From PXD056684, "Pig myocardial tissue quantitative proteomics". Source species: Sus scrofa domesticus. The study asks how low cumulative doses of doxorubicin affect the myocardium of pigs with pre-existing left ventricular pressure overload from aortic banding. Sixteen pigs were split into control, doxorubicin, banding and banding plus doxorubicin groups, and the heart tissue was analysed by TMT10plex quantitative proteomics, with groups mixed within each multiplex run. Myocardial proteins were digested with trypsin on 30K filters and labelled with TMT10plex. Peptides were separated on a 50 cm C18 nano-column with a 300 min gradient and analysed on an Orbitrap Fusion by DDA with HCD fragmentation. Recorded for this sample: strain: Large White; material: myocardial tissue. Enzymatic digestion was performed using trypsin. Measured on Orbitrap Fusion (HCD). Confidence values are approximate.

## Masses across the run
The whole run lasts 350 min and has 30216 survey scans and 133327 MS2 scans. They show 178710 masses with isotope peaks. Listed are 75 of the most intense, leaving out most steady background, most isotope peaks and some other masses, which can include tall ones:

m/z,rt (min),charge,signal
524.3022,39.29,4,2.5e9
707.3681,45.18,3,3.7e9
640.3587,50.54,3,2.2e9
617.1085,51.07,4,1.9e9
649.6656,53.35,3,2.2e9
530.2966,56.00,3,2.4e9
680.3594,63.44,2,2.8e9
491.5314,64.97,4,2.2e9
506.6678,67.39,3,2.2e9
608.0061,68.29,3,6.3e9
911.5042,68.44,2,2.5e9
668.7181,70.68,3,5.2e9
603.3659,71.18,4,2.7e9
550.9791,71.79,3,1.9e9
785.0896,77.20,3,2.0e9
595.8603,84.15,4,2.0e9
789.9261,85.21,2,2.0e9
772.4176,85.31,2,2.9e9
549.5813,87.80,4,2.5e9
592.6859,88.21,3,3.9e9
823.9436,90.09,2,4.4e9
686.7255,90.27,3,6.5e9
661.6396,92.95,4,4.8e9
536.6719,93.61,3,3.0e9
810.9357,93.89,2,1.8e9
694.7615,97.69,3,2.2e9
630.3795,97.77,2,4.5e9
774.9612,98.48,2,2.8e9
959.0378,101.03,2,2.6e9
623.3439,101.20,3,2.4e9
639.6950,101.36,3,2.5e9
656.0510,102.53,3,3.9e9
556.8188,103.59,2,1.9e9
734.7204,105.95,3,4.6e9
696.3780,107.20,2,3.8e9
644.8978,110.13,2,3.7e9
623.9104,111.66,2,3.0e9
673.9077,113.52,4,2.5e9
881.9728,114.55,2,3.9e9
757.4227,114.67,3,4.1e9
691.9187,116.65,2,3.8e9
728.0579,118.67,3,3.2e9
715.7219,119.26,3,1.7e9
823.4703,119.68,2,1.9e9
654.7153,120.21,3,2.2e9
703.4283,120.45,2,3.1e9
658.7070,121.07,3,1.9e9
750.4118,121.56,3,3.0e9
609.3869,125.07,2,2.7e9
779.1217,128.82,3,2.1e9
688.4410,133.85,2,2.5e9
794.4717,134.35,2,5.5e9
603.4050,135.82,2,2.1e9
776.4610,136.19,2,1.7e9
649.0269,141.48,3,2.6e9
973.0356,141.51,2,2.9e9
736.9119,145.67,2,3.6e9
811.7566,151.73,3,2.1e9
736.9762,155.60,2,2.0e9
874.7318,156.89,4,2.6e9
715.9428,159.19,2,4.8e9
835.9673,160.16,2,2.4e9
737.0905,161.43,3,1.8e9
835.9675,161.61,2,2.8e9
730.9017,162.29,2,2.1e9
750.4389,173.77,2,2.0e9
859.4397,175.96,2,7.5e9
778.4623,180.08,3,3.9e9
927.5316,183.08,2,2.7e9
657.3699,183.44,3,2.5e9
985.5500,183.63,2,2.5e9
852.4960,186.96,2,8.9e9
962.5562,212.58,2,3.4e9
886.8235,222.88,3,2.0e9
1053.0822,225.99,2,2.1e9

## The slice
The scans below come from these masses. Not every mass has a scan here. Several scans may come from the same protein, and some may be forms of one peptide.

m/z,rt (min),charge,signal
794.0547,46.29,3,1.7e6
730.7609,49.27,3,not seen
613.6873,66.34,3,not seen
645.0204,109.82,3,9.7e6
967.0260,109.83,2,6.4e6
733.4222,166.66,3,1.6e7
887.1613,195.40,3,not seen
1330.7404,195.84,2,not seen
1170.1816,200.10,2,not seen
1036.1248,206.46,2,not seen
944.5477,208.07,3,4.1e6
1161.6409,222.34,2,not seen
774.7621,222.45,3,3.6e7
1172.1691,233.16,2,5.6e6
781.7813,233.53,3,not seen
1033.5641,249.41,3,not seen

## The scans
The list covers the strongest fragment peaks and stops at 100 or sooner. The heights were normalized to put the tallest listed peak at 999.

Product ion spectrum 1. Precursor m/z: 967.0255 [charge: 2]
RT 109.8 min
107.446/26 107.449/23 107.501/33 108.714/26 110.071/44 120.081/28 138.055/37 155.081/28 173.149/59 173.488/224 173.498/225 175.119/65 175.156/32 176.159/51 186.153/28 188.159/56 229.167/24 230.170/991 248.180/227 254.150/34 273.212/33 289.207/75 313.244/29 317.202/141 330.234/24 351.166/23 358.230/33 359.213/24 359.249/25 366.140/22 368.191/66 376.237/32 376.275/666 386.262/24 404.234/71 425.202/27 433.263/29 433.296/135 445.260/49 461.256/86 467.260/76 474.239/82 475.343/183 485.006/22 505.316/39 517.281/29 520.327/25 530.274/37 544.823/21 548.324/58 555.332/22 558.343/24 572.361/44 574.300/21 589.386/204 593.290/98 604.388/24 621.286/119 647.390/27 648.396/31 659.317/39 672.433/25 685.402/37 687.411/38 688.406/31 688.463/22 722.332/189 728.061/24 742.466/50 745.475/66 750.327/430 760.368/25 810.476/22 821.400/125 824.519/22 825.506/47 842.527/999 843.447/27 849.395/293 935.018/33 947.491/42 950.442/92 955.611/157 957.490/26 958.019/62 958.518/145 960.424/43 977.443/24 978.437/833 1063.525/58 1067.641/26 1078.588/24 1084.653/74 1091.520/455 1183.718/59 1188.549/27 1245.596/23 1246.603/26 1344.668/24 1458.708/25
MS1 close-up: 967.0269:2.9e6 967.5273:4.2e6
Rank 1: [TMT6plex]-SSGC[Carbamidomethyl]EVELPGVNVK[TMT6plex]
Chance of being right: 99%
Next best: -
Annotated peaks:
y1 376.275
y2 475.343
y3 589.386
y5 745.475
y6 842.527
y7 955.611
y8 1084.653
y9 1183.718
b1 317.202
b2 404.234
b3 461.256
b4 621.286
b5 750.327
b6 849.395
b7 978.437
b8 1091.520
b10 1245.596
b11 1344.668
b12 1458.708
y1-NH3 359.249
y3-NH3 572.361
y6-NH3 825.506
b7-H2O 960.424
a1 289.207
a2 376.237
a3 433.263
a4 593.290
a5 722.332
a6 821.400
a7 950.442
a8 1063.525
parent-H2O++ 958.019
parent-NH3++ 958.518
internal PG 155.081
internal PGV 254.150
internal PGVN 368.191
internal PGVNV 467.260
cleaved tag 230.170
b10 isotope 1246.603

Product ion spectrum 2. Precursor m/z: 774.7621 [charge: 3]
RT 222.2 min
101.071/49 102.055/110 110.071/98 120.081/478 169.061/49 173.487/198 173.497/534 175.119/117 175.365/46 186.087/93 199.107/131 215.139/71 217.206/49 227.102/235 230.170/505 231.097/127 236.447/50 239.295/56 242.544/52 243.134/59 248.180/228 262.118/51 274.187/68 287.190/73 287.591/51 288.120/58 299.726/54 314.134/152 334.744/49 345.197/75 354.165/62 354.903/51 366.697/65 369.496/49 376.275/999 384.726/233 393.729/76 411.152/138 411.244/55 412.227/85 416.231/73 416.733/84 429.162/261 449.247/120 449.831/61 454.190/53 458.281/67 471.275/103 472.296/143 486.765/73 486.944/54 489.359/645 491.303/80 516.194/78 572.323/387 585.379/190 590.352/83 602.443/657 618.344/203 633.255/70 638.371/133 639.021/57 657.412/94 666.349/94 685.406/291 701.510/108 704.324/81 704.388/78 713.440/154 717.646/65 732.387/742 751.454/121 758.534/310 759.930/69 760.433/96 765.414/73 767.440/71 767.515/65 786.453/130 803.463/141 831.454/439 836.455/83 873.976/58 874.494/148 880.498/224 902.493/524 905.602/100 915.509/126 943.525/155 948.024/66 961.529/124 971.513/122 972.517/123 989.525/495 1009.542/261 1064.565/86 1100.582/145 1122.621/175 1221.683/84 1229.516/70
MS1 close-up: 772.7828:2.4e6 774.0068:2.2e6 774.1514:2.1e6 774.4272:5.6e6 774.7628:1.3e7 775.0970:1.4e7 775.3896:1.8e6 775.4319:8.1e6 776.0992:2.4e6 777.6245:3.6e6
Rank 1: [TMT6plex]-GPSFNVASPESDFGVLLK[TMT6plex]
Chance of being right: 99%
Next best: -
Annotated peaks:
y1 376.275
y2 489.359
y3 602.443
y4 701.510
y5 758.534
y6 905.602
b1 287.190
b3 471.275
b4 618.344
b5 732.387
b6 831.454
b7 902.493
b8 989.525
y17-H2O++ 1009.542
b8-H2O 971.513
a4 590.352
a5 704.388
a6 803.463
a7 874.494
a8 961.529
internal PE-CO 199.107
internal PE 227.102
internal FN 262.118
internal SPE 314.134
internal PESD 429.162
internal PESDFG 633.255
imm E 102.055
imm F 120.081
cleaved tag 230.170
Likely interfering peptide: [TMT6plex]-DINITEGQVLEEIVQHVR (3+, m/z 774.43): y1 175.119, y2 274.187, y3 411.244, b2 458.281, b3 572.323, y5 638.371, b4 685.406, y6 751.454, b5 786.453, y7 880.498, b7 972.517, b8 1100.582, y9 1122.621

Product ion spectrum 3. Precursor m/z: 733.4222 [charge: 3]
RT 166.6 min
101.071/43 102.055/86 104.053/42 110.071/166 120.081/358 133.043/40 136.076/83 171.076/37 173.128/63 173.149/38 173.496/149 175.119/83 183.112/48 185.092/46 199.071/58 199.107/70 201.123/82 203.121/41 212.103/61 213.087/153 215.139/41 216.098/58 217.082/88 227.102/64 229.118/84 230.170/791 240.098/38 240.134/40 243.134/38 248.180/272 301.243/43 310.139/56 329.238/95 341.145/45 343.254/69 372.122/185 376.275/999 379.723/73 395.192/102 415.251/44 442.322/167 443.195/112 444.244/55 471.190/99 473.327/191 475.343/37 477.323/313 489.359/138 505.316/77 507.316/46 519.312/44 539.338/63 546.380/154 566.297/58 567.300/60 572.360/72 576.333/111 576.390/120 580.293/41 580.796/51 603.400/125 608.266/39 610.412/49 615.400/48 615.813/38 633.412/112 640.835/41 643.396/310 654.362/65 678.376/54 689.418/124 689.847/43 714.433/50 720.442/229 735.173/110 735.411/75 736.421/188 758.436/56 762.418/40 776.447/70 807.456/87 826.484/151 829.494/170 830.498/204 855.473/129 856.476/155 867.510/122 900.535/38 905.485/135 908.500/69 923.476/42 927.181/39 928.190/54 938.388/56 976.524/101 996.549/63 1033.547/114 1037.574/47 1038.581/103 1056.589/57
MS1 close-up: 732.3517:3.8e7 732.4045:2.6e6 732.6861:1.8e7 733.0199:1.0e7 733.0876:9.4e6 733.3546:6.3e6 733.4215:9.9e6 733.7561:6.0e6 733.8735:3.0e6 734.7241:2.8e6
Rank 1: [TMT6plex]-VSVGAPDLSLEAPEGGIK[TMT6plex] picked at isotope +1
Chance of being right: 99%
Next best: -
Annotated peaks:
y1 376.275
y2 489.359
y3 546.380
y4 603.400
y6 829.494
y6++ 415.251
y7 900.535
b1 329.238
b4 572.360
b5 643.396
b7 855.473
y5-H2O 714.433
b9-H2O 1037.574
a1 301.243
a5 615.400
internal GAPD 341.145
imm E 102.055
cleaved tag 230.170
y6 isotope 830.498
b7 isotope 856.476
b9-H2O isotope 1038.581

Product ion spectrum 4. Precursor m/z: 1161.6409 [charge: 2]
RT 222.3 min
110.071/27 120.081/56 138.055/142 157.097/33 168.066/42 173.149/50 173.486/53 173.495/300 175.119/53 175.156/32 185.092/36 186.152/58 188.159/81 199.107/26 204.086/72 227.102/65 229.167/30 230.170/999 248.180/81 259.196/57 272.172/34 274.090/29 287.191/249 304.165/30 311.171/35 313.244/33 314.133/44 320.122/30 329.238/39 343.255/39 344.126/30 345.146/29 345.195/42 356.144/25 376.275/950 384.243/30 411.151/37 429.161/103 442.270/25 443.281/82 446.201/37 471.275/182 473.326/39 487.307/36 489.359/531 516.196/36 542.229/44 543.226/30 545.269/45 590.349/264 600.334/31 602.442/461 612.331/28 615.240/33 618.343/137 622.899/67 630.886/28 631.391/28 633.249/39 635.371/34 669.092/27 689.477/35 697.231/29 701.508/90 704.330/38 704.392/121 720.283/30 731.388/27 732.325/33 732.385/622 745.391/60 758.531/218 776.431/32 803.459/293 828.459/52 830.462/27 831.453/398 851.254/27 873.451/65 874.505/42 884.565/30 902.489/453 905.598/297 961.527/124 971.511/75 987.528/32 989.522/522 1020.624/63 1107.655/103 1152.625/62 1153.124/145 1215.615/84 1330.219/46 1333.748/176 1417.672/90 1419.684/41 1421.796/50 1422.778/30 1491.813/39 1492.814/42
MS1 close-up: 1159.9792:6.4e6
The same neutral mass as scan 2, in a different charge state and at about the same time. Recurring here: scan 2's b7, b8, y1, y2, y3, y4, y5 and y6.
Rank 1: [TMT6plex]-GPSFNVASPESDFGVLLK[TMT6plex]
Chance of being right: 99%
Next best: -
Annotated peaks:
y1 376.275
y2 489.359
y3 602.442
y4 701.508
y5 758.531
y6 905.598
y7 1020.624
y8 1107.655
y10 1333.748
y12 1491.813
b1 287.191
b2 384.243
b3 471.275
b4 618.343
b5 732.385
b6 831.453
b7 902.489
b8 989.522
b10 1215.615
b12 1417.672
b4-H2O 600.334
b8-H2O 971.511
a1 259.196
a3 443.281
a4 590.349
a5 704.392
a6 803.459
a8 961.527
parent-H2O++ 1152.625
parent-NH3++ 1153.124
internal GV 157.097
internal PS 185.092
internal PE-CO 199.107
internal PE 227.102
internal FGV 304.165
internal SPE 314.133
internal DFG 320.122
internal PESD 429.161
internal PSFN 446.201
internal PSFNV 545.269
internal PESDFG 633.249
imm F 120.081
cleaved tag 230.170
y12 isotope 1492.814

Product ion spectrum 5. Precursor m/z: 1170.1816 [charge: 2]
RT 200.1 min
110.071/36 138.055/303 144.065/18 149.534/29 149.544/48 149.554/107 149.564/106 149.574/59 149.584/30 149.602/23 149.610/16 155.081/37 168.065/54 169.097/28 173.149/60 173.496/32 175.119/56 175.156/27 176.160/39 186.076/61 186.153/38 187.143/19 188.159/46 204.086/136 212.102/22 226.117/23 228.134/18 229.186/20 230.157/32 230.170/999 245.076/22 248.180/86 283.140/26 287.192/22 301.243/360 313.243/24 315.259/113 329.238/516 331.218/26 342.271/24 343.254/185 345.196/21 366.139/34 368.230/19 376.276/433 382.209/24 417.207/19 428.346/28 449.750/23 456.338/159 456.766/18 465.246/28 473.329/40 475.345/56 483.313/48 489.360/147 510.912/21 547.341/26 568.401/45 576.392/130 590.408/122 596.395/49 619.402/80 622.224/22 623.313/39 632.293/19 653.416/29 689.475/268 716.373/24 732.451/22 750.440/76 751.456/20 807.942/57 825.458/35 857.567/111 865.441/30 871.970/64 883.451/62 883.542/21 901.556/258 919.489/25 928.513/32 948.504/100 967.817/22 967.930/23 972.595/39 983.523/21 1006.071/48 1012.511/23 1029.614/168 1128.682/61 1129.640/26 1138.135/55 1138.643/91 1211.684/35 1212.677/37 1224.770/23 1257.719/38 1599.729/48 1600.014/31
Rank 1: [TMT6plex]-VPGLGGTGTLEVGAPDVTLK[TMT6plex]
Chance of being right: 99%
Next best: -
Annotated peaks:
y1 376.276
y2 489.360
y3 590.408
y4 689.475
y6 901.556
y7 972.595
y8 1029.614
y9 1128.682
y10 1257.719
y19++ 1006.071
b1 329.238
b3 483.313
b4 596.395
b5 653.416
b11 1211.684
y6-H2O 883.542
a1 301.243
a4 568.401
internal GAP 226.117
internal GLG 228.134
internal PGLGG 382.209
cleaved tag 230.170
b11 isotope 1212.677

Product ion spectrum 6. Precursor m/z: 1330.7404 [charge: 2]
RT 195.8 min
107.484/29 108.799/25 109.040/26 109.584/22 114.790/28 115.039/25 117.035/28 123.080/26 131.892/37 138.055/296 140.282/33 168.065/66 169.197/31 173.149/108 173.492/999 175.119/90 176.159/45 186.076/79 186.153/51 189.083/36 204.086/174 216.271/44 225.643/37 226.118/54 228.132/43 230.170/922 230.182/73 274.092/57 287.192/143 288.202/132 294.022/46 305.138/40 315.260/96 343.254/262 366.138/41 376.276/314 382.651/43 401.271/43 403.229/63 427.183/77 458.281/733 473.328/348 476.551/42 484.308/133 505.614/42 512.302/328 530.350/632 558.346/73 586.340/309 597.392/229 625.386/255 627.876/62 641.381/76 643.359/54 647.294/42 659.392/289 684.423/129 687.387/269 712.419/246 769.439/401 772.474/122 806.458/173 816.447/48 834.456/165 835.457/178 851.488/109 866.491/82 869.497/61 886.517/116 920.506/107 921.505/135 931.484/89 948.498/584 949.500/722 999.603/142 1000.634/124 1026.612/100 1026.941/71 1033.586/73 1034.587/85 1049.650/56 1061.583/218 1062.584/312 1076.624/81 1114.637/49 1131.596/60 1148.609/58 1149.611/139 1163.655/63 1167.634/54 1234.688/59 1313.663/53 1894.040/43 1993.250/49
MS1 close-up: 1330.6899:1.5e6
Rank 1: [TMT6plex]-GPQLSGPPISAPDVDLNLEGPK[TMT6plex] picked at isotope +1
Chance of being right: 99%
Next best: -
Annotated peaks:
y1 376.276
y2 473.328
y3 530.350
y4 659.392
y5 772.474
y6 886.517
y7 999.603
y8 1114.637
b1 287.192
b3 512.302
b4 625.386
b5 712.419
b6 769.439
b7 866.491
b9 1076.624
b10 1163.655
b11 1234.688
y4-H2O 641.381
y6-NH3 869.497
a3 484.308
a4 597.392
a5 684.423
internal PDVD 427.183
cleaved tag 230.170

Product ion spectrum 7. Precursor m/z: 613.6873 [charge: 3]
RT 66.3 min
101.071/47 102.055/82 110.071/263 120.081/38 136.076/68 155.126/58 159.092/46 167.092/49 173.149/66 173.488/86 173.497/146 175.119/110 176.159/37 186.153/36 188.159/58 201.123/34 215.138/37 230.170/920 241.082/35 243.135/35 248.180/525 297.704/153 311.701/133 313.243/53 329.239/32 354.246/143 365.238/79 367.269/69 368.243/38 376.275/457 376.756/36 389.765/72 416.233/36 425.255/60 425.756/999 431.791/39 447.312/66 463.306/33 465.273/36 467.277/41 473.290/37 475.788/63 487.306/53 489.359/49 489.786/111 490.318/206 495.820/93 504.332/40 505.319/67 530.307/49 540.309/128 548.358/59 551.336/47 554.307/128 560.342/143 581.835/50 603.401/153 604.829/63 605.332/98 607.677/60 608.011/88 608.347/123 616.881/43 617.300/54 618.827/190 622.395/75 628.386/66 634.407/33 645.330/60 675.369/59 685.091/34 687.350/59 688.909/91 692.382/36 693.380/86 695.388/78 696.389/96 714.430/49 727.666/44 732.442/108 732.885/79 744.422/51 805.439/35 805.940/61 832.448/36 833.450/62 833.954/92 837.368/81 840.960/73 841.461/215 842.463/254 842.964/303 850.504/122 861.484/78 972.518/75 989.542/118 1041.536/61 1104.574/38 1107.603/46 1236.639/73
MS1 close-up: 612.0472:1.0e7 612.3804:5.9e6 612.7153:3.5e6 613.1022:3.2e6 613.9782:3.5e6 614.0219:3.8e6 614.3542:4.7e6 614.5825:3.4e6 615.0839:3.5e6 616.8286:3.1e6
Rank 1: [TMT6plex]-RLNK[Succinyl]HEENLK[TMT6plex]
Chance of being right: 80%
Next best: -
Annotated peaks:
y1 376.275
y2 489.359
y3 603.401
y4 732.442
y5 861.484
b5++ 489.786
b6 1107.603
b6++ 554.307
b7 1236.639
b7++ 618.827
y4-H2O 714.430
y7-H2O++ 604.829
parent-H2O+++ 607.677
parent-NH3+++ 608.011
imm E 102.055
imm H 110.071
cleaved tag 230.170
parent-NH3+++ isotope 608.347

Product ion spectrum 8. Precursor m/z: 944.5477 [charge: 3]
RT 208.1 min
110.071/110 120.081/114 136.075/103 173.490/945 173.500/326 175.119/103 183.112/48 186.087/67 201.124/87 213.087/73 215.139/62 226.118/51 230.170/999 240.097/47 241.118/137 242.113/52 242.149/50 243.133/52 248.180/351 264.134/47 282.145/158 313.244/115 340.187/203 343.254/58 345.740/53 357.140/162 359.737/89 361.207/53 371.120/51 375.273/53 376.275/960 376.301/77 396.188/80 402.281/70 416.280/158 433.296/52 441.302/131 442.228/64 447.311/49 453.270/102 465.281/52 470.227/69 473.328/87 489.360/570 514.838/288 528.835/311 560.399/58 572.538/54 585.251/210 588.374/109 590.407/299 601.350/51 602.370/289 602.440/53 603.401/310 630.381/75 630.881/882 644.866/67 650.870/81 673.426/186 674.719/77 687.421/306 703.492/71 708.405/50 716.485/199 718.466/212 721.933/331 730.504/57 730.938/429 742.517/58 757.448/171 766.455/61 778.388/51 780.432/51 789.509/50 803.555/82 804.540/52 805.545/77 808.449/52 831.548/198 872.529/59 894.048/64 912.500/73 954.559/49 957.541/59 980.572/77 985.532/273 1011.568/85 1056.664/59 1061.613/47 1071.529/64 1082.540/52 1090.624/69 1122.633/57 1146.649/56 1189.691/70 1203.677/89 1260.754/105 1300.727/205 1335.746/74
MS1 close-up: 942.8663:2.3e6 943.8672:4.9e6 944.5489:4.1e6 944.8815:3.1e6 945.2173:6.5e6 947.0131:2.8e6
Rank 1: [TMT6plex]-MK[TMT6plex]LPQFGISAPGSDLDINLK[TMT6plex]
Chance of being right: 99%
Next best: -
Annotated peaks:
y1 376.275
y2 489.360
y3 603.401
y4 716.485
y8 1146.649
y9 1203.677
y10 1300.727
y10++ 650.870
b1 361.207
b2 718.466
b2++ 359.737
b3 831.548
b3++ 416.280
b5 1056.664
b5++ 528.835
b6++ 602.370
b7 1260.754
b7++ 630.881
b8++ 687.421
b9++ 730.938
b10++ 766.455
b9-H2O++ 721.933
b10-H2O++ 757.448
a3 803.555
internal IS-H2O 183.112
internal IS 201.124
internal PQ 226.118
internal PGS 242.113
internal PGSD 357.140
internal PGSDL 470.227
internal PGSDLD 585.251
imm F 120.081
cleaved tag 230.170

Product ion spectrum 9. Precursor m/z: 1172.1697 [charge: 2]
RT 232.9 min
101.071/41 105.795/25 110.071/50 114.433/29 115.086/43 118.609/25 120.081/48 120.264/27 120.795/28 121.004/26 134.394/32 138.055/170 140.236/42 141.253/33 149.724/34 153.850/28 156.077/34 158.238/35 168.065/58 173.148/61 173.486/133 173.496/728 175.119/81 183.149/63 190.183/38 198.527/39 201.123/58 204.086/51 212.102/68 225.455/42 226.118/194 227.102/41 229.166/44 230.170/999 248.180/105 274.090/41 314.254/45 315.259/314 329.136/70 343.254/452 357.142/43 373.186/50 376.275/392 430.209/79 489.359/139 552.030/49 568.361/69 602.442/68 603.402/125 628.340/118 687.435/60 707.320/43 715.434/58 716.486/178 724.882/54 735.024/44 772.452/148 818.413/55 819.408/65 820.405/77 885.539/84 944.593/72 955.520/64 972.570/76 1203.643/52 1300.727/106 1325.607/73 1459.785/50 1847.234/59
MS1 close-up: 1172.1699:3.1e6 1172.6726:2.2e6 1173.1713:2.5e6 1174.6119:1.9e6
Relative to scan 8, the neutral mass is about 488.30 Da lighter. The peaks in common include that scan's y1, y2, y3, y4 and y10. Moved by the same mass: that scan's b3 to 343.254 (b1 here), b5 to 568.361 (b3 here), b7 to 772.452 (b5 here).
Rank 1: [TMT6plex]-LPQFGISAPGSDLDINLK[TMT6plex]
Chance of being right: 99%
Next best: -
Annotated peaks:
y1 376.275
y2 489.359
y3 603.402
y4 716.486
y6 944.593
y10 1300.727
b1 343.254
b3 568.361
b4 715.434
b5 772.452
b6 885.539
b7 972.570
a1 315.259
a4 687.435
internal APG 226.118
internal PGSD 357.142
internal PQF 373.186
internal PQFG 430.209
imm Q 101.071
imm F 120.081
cleaved tag 230.170

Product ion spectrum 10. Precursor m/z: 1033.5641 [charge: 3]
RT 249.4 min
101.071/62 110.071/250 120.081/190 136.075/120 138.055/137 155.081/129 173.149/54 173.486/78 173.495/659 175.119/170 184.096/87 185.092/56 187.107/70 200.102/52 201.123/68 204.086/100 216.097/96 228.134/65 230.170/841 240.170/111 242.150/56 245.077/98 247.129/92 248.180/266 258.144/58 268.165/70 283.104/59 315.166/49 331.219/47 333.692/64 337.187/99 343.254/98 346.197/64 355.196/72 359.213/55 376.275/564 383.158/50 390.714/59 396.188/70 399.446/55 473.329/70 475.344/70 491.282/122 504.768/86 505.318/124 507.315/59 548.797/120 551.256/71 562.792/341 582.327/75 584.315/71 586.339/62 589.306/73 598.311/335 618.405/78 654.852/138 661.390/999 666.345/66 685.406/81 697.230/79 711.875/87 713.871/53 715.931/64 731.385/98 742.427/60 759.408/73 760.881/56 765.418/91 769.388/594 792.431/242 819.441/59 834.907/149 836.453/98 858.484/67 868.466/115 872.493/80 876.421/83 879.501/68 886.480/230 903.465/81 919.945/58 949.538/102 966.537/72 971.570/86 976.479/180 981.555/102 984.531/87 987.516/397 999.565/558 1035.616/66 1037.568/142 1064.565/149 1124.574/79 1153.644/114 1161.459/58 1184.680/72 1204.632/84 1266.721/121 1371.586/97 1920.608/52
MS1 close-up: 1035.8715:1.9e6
Rank 1: [TMT6plex]-GPTTVGGSLPGISVQALEGNLQMPGMK[TMT6plex] picked at isotope +1
Chance of being right: 98%
Next best: -
Annotated peaks:
y1 376.275
y2 507.315
y4 661.390
y5 792.431
y9 1204.632
y12++ 759.408
b4 586.339
b5 685.406
b6 742.427
b8 886.480
b9 999.565
b11 1153.644
b12 1266.721
y6-NH3 903.465
b8-H2O 868.466
b9-H2O 981.555
a8 858.484
a9 971.570
internal TVG 258.144
internal LPG 268.165
internal SVQ 315.166
internal GSLP 355.196
internal PGISVQ 582.327
imm Q 101.071
cleaved tag 230.170

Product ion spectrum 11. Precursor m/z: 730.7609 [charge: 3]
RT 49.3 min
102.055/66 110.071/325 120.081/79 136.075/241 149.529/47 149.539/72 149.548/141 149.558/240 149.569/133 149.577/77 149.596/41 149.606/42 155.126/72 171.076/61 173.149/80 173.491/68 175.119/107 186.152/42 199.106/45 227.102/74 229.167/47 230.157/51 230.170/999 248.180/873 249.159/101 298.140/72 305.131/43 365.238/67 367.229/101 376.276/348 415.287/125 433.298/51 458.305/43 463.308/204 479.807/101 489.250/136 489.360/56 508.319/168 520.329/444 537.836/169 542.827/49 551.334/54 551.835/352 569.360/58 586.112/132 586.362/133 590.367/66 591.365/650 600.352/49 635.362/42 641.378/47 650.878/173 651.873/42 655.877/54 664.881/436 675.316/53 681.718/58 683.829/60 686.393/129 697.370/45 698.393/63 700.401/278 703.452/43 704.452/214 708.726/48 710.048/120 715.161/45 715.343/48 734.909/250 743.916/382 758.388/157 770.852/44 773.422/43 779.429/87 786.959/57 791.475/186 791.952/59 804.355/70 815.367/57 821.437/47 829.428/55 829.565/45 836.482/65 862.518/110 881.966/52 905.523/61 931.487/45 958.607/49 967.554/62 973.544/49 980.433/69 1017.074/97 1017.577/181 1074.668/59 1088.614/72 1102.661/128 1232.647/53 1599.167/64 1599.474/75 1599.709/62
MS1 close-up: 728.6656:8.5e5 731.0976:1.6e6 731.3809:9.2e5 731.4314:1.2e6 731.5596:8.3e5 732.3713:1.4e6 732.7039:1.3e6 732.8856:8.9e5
Rank 1: [TMT6plex]-GK[TMT6plex]GGVTGSPEASIAGSK[TMT6plex]
Chance of being right: 99%
Next best: -
Annotated peaks:
y1 376.276
y2 463.308
y3 520.329
y4 591.365
y5 704.452
y6 791.475
y7 862.518
y9 1088.614
y16+++ 635.362
b6 958.607
b6++ 479.807
b7++ 508.319
b8 1102.661
b8++ 551.835
b10++ 664.881
b11++ 700.401
b12++ 743.916
y8-H2O 973.544
b8-H2O++ 542.827
b10-H2O++ 655.877
b12-H2O++ 734.909
b13-NH3++ 791.952
a8 1074.668
internal PEA 298.140
imm E 102.055
cleaved tag 230.170

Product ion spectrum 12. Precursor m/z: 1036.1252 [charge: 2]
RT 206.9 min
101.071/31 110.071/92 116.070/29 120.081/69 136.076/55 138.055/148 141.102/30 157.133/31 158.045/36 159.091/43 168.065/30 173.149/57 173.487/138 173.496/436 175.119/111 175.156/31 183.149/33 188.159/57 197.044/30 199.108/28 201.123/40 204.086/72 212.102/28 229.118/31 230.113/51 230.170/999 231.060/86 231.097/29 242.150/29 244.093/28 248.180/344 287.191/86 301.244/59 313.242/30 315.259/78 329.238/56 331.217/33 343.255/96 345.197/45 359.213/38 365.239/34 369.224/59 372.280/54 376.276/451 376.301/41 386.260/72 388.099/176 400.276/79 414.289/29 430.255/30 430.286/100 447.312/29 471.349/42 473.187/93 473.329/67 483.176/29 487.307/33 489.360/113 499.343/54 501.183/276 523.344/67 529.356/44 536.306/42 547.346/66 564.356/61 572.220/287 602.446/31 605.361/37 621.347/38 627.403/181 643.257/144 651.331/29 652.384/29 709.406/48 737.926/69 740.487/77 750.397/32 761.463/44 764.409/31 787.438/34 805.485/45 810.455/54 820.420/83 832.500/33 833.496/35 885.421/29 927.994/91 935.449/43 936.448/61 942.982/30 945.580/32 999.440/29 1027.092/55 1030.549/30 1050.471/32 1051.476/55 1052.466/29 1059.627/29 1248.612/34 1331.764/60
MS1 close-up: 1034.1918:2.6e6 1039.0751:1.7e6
Rank 1: [TMT6plex]-VGIQLPEVELTVSTK[TMT6plex]
Chance of being right: 90%
Next best: -
Annotated peaks:
y1 376.276
y3 564.356
y10 1331.764
b1 329.238
b2 386.260
b3 499.343
b4 627.403
b5 740.487
a1 301.244
a3 471.349
imm Q 101.071
cleaved tag 230.170

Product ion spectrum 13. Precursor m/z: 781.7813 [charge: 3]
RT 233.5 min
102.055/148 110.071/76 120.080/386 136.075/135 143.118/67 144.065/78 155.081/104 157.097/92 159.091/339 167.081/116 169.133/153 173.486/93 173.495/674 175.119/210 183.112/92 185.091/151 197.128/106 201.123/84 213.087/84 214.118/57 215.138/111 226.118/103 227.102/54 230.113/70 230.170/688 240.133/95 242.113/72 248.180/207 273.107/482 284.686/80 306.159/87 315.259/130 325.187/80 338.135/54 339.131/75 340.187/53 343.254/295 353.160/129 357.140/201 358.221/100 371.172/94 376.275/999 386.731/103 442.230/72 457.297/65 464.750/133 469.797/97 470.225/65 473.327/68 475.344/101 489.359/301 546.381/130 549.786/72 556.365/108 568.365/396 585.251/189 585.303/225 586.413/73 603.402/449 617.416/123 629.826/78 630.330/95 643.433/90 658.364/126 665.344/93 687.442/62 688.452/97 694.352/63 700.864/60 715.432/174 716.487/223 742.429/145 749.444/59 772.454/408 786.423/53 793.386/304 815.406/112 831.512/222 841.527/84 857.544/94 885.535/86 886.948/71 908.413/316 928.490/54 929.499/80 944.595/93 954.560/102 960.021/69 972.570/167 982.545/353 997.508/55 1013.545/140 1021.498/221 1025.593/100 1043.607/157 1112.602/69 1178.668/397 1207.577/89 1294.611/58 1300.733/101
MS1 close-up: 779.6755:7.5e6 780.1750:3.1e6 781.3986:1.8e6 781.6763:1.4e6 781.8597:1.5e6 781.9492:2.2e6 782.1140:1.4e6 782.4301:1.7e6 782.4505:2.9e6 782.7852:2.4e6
The same neutral mass as scan 9, in a different charge state. Recurring here: scan 9's b6, b7, y1, y2, y3, y4, y6 and y10.
Rank 1: [TMT6plex]-LPQFGISAPGSDLDINLK[TMT6plex]
Chance of being right: 99%
Next best: -
Annotated peaks:
y1 376.275
y2 489.359
y3 603.402
y4 716.487
y5 831.512
y6 944.595
y10 1300.733
b1 343.254
b3 568.365
b4 715.432
b5 772.454
b6 885.535
b7 972.570
b8 1043.607
b7-H2O 954.560
b8-H2O 1025.593
a1 315.259
a4 687.442
a6 857.544
internal APG 226.118
internal PGS 242.113
internal PGSD 357.140
internal PGSDL 470.225
internal PGSDLD 585.251
imm F 120.080
cleaved tag 230.170

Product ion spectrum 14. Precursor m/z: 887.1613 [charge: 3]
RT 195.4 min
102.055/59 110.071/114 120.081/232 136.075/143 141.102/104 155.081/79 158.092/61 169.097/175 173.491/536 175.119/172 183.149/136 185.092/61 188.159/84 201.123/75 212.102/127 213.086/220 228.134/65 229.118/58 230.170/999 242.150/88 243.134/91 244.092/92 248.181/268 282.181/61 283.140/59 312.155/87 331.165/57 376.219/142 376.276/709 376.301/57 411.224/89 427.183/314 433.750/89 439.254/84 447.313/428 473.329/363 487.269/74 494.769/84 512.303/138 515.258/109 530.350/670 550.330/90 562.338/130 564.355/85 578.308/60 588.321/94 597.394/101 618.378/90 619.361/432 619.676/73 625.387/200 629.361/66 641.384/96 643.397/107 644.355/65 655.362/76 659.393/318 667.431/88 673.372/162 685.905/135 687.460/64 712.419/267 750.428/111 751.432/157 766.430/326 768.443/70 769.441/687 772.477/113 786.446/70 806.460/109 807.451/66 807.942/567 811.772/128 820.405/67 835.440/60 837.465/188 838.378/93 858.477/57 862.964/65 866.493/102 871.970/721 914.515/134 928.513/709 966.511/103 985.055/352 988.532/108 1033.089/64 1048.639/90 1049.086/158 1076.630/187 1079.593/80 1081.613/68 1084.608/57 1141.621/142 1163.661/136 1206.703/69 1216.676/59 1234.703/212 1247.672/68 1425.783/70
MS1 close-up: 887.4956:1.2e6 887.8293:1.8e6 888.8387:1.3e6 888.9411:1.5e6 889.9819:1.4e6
Rank 1: [TMT6plex]-GPQLSGPPISAPDVDLNLEGPK[TMT6plex]
Chance of being right: 99%
Next best: -
Annotated peaks:
y1 376.276
y2 473.329
y3 530.350
y4 659.393
y5 772.477
y11 1425.783
b3 512.303
b4 625.387
b5 712.419
b6 769.441
b7 866.493
b9 1076.630
b10 1163.661
b11 1234.703
y4-H2O 641.384
b6-H2O 751.432
a4 597.394
a9 1048.639
a11 1206.703
internal PDV 312.155
internal PDVD 427.183
imm E 102.055
cleaved tag 230.170

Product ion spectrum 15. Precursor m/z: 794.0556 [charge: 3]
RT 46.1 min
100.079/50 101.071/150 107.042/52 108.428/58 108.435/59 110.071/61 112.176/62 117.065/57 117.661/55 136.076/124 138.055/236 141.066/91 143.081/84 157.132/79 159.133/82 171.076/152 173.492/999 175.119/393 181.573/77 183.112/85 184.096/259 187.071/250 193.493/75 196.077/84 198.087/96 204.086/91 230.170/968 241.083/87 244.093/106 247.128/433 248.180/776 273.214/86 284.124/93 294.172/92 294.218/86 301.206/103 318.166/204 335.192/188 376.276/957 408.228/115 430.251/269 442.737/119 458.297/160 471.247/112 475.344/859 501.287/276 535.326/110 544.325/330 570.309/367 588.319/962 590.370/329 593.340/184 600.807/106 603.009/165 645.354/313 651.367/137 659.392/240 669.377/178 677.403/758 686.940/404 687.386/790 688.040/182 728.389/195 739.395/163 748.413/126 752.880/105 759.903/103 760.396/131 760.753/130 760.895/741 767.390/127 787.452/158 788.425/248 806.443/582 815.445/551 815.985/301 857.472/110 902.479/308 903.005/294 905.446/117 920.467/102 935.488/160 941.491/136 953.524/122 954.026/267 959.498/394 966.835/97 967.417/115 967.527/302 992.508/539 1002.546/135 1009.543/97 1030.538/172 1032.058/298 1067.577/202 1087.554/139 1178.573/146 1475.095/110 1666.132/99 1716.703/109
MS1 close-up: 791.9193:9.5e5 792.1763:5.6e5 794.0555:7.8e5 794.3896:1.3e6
Rank 1: [TMT6plex]-AEASVQSGAGDGEGEESDVK[TMT6plex]
Chance of being right: 99%
Next best: -
Annotated peaks:
y1 376.276
y2 475.344
y3 590.370
y4 677.403
y5 806.443
y6 935.488
y7 992.508
y9 1178.573
b1 301.206
b2 430.251
b3 501.287
b4 588.319
b5 687.386
b6 815.445
b7 902.479
b8 959.498
b9 1030.538
b10 1087.554
y4-H2O 659.392
b4-H2O 570.309
b5-H2O 669.377
b8-H2O 941.491
a1 273.214
a6 787.452
a9 1002.546
internal GE 187.071
internal AGD 244.093
imm Q 101.071
cleaved tag 230.170

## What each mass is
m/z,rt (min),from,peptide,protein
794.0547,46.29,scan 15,[TMT6plex]-AEASVQSGAGDGEGEESDVK[TMT6plex],AHNAK
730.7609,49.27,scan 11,[TMT6plex]-GK[TMT6plex]GGVTGSPEASIAGSK[TMT6plex],AHNAK
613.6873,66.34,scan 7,[TMT6plex]-RLNK[Succinyl]HEENLK[TMT6plex] (uncertain),"RPL35, if the peptide is right"
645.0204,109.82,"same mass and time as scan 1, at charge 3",[TMT6plex]-SSGC[Carbamidomethyl]EVELPGVNVK[TMT6plex],AHNAK
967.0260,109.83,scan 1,[TMT6plex]-SSGC[Carbamidomethyl]EVELPGVNVK[TMT6plex],AHNAK
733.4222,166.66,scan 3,[TMT6plex]-VSVGAPDLSLEAPEGGIK[TMT6plex] picked at isotope +1,AHNAK
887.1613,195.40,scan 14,[TMT6plex]-GPQLSGPPISAPDVDLNLEGPK[TMT6plex],AHNAK
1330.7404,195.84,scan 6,[TMT6plex]-GPQLSGPPISAPDVDLNLEGPK[TMT6plex] picked at isotope +1,AHNAK
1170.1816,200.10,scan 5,[TMT6plex]-VPGLGGTGTLEVGAPDVTLK[TMT6plex],AHNAK
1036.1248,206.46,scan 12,[TMT6plex]-VGIQLPEVELTVSTK[TMT6plex],AHNAK
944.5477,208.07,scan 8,[TMT6plex]-MK[TMT6plex]LPQFGISAPGSDLDINLK[TMT6plex],AHNAK
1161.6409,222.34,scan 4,[TMT6plex]-GPSFNVASPESDFGVLLK[TMT6plex],AHNAK
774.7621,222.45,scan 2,[TMT6plex]-GPSFNVASPESDFGVLLK[TMT6plex],AHNAK
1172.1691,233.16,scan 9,[TMT6plex]-LPQFGISAPGSDLDINLK[TMT6plex],AHNAK
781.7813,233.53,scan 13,[TMT6plex]-LPQFGISAPGSDLDINLK[TMT6plex],AHNAK
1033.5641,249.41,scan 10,[TMT6plex]-GPTTVGGSLPGISVQALEGNLQMPGMK[TMT6plex] picked at isotope +1,AHNAK

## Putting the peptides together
- Scans 1, 2, 3, 4, 5, 6, 8, 9, 10, 11, 12, 13, 14 and 15: 11 peptides of AHNAK nucleoprotein (AHNAK, A0ABB5UP96). These scans cover residues 5585-5604, 5623-5640, 5644-5663, 5680-5701, 5714-5754, 5787-5804, 5925-5944, 5962-5978 and 6111-6125 of its 6127 residues.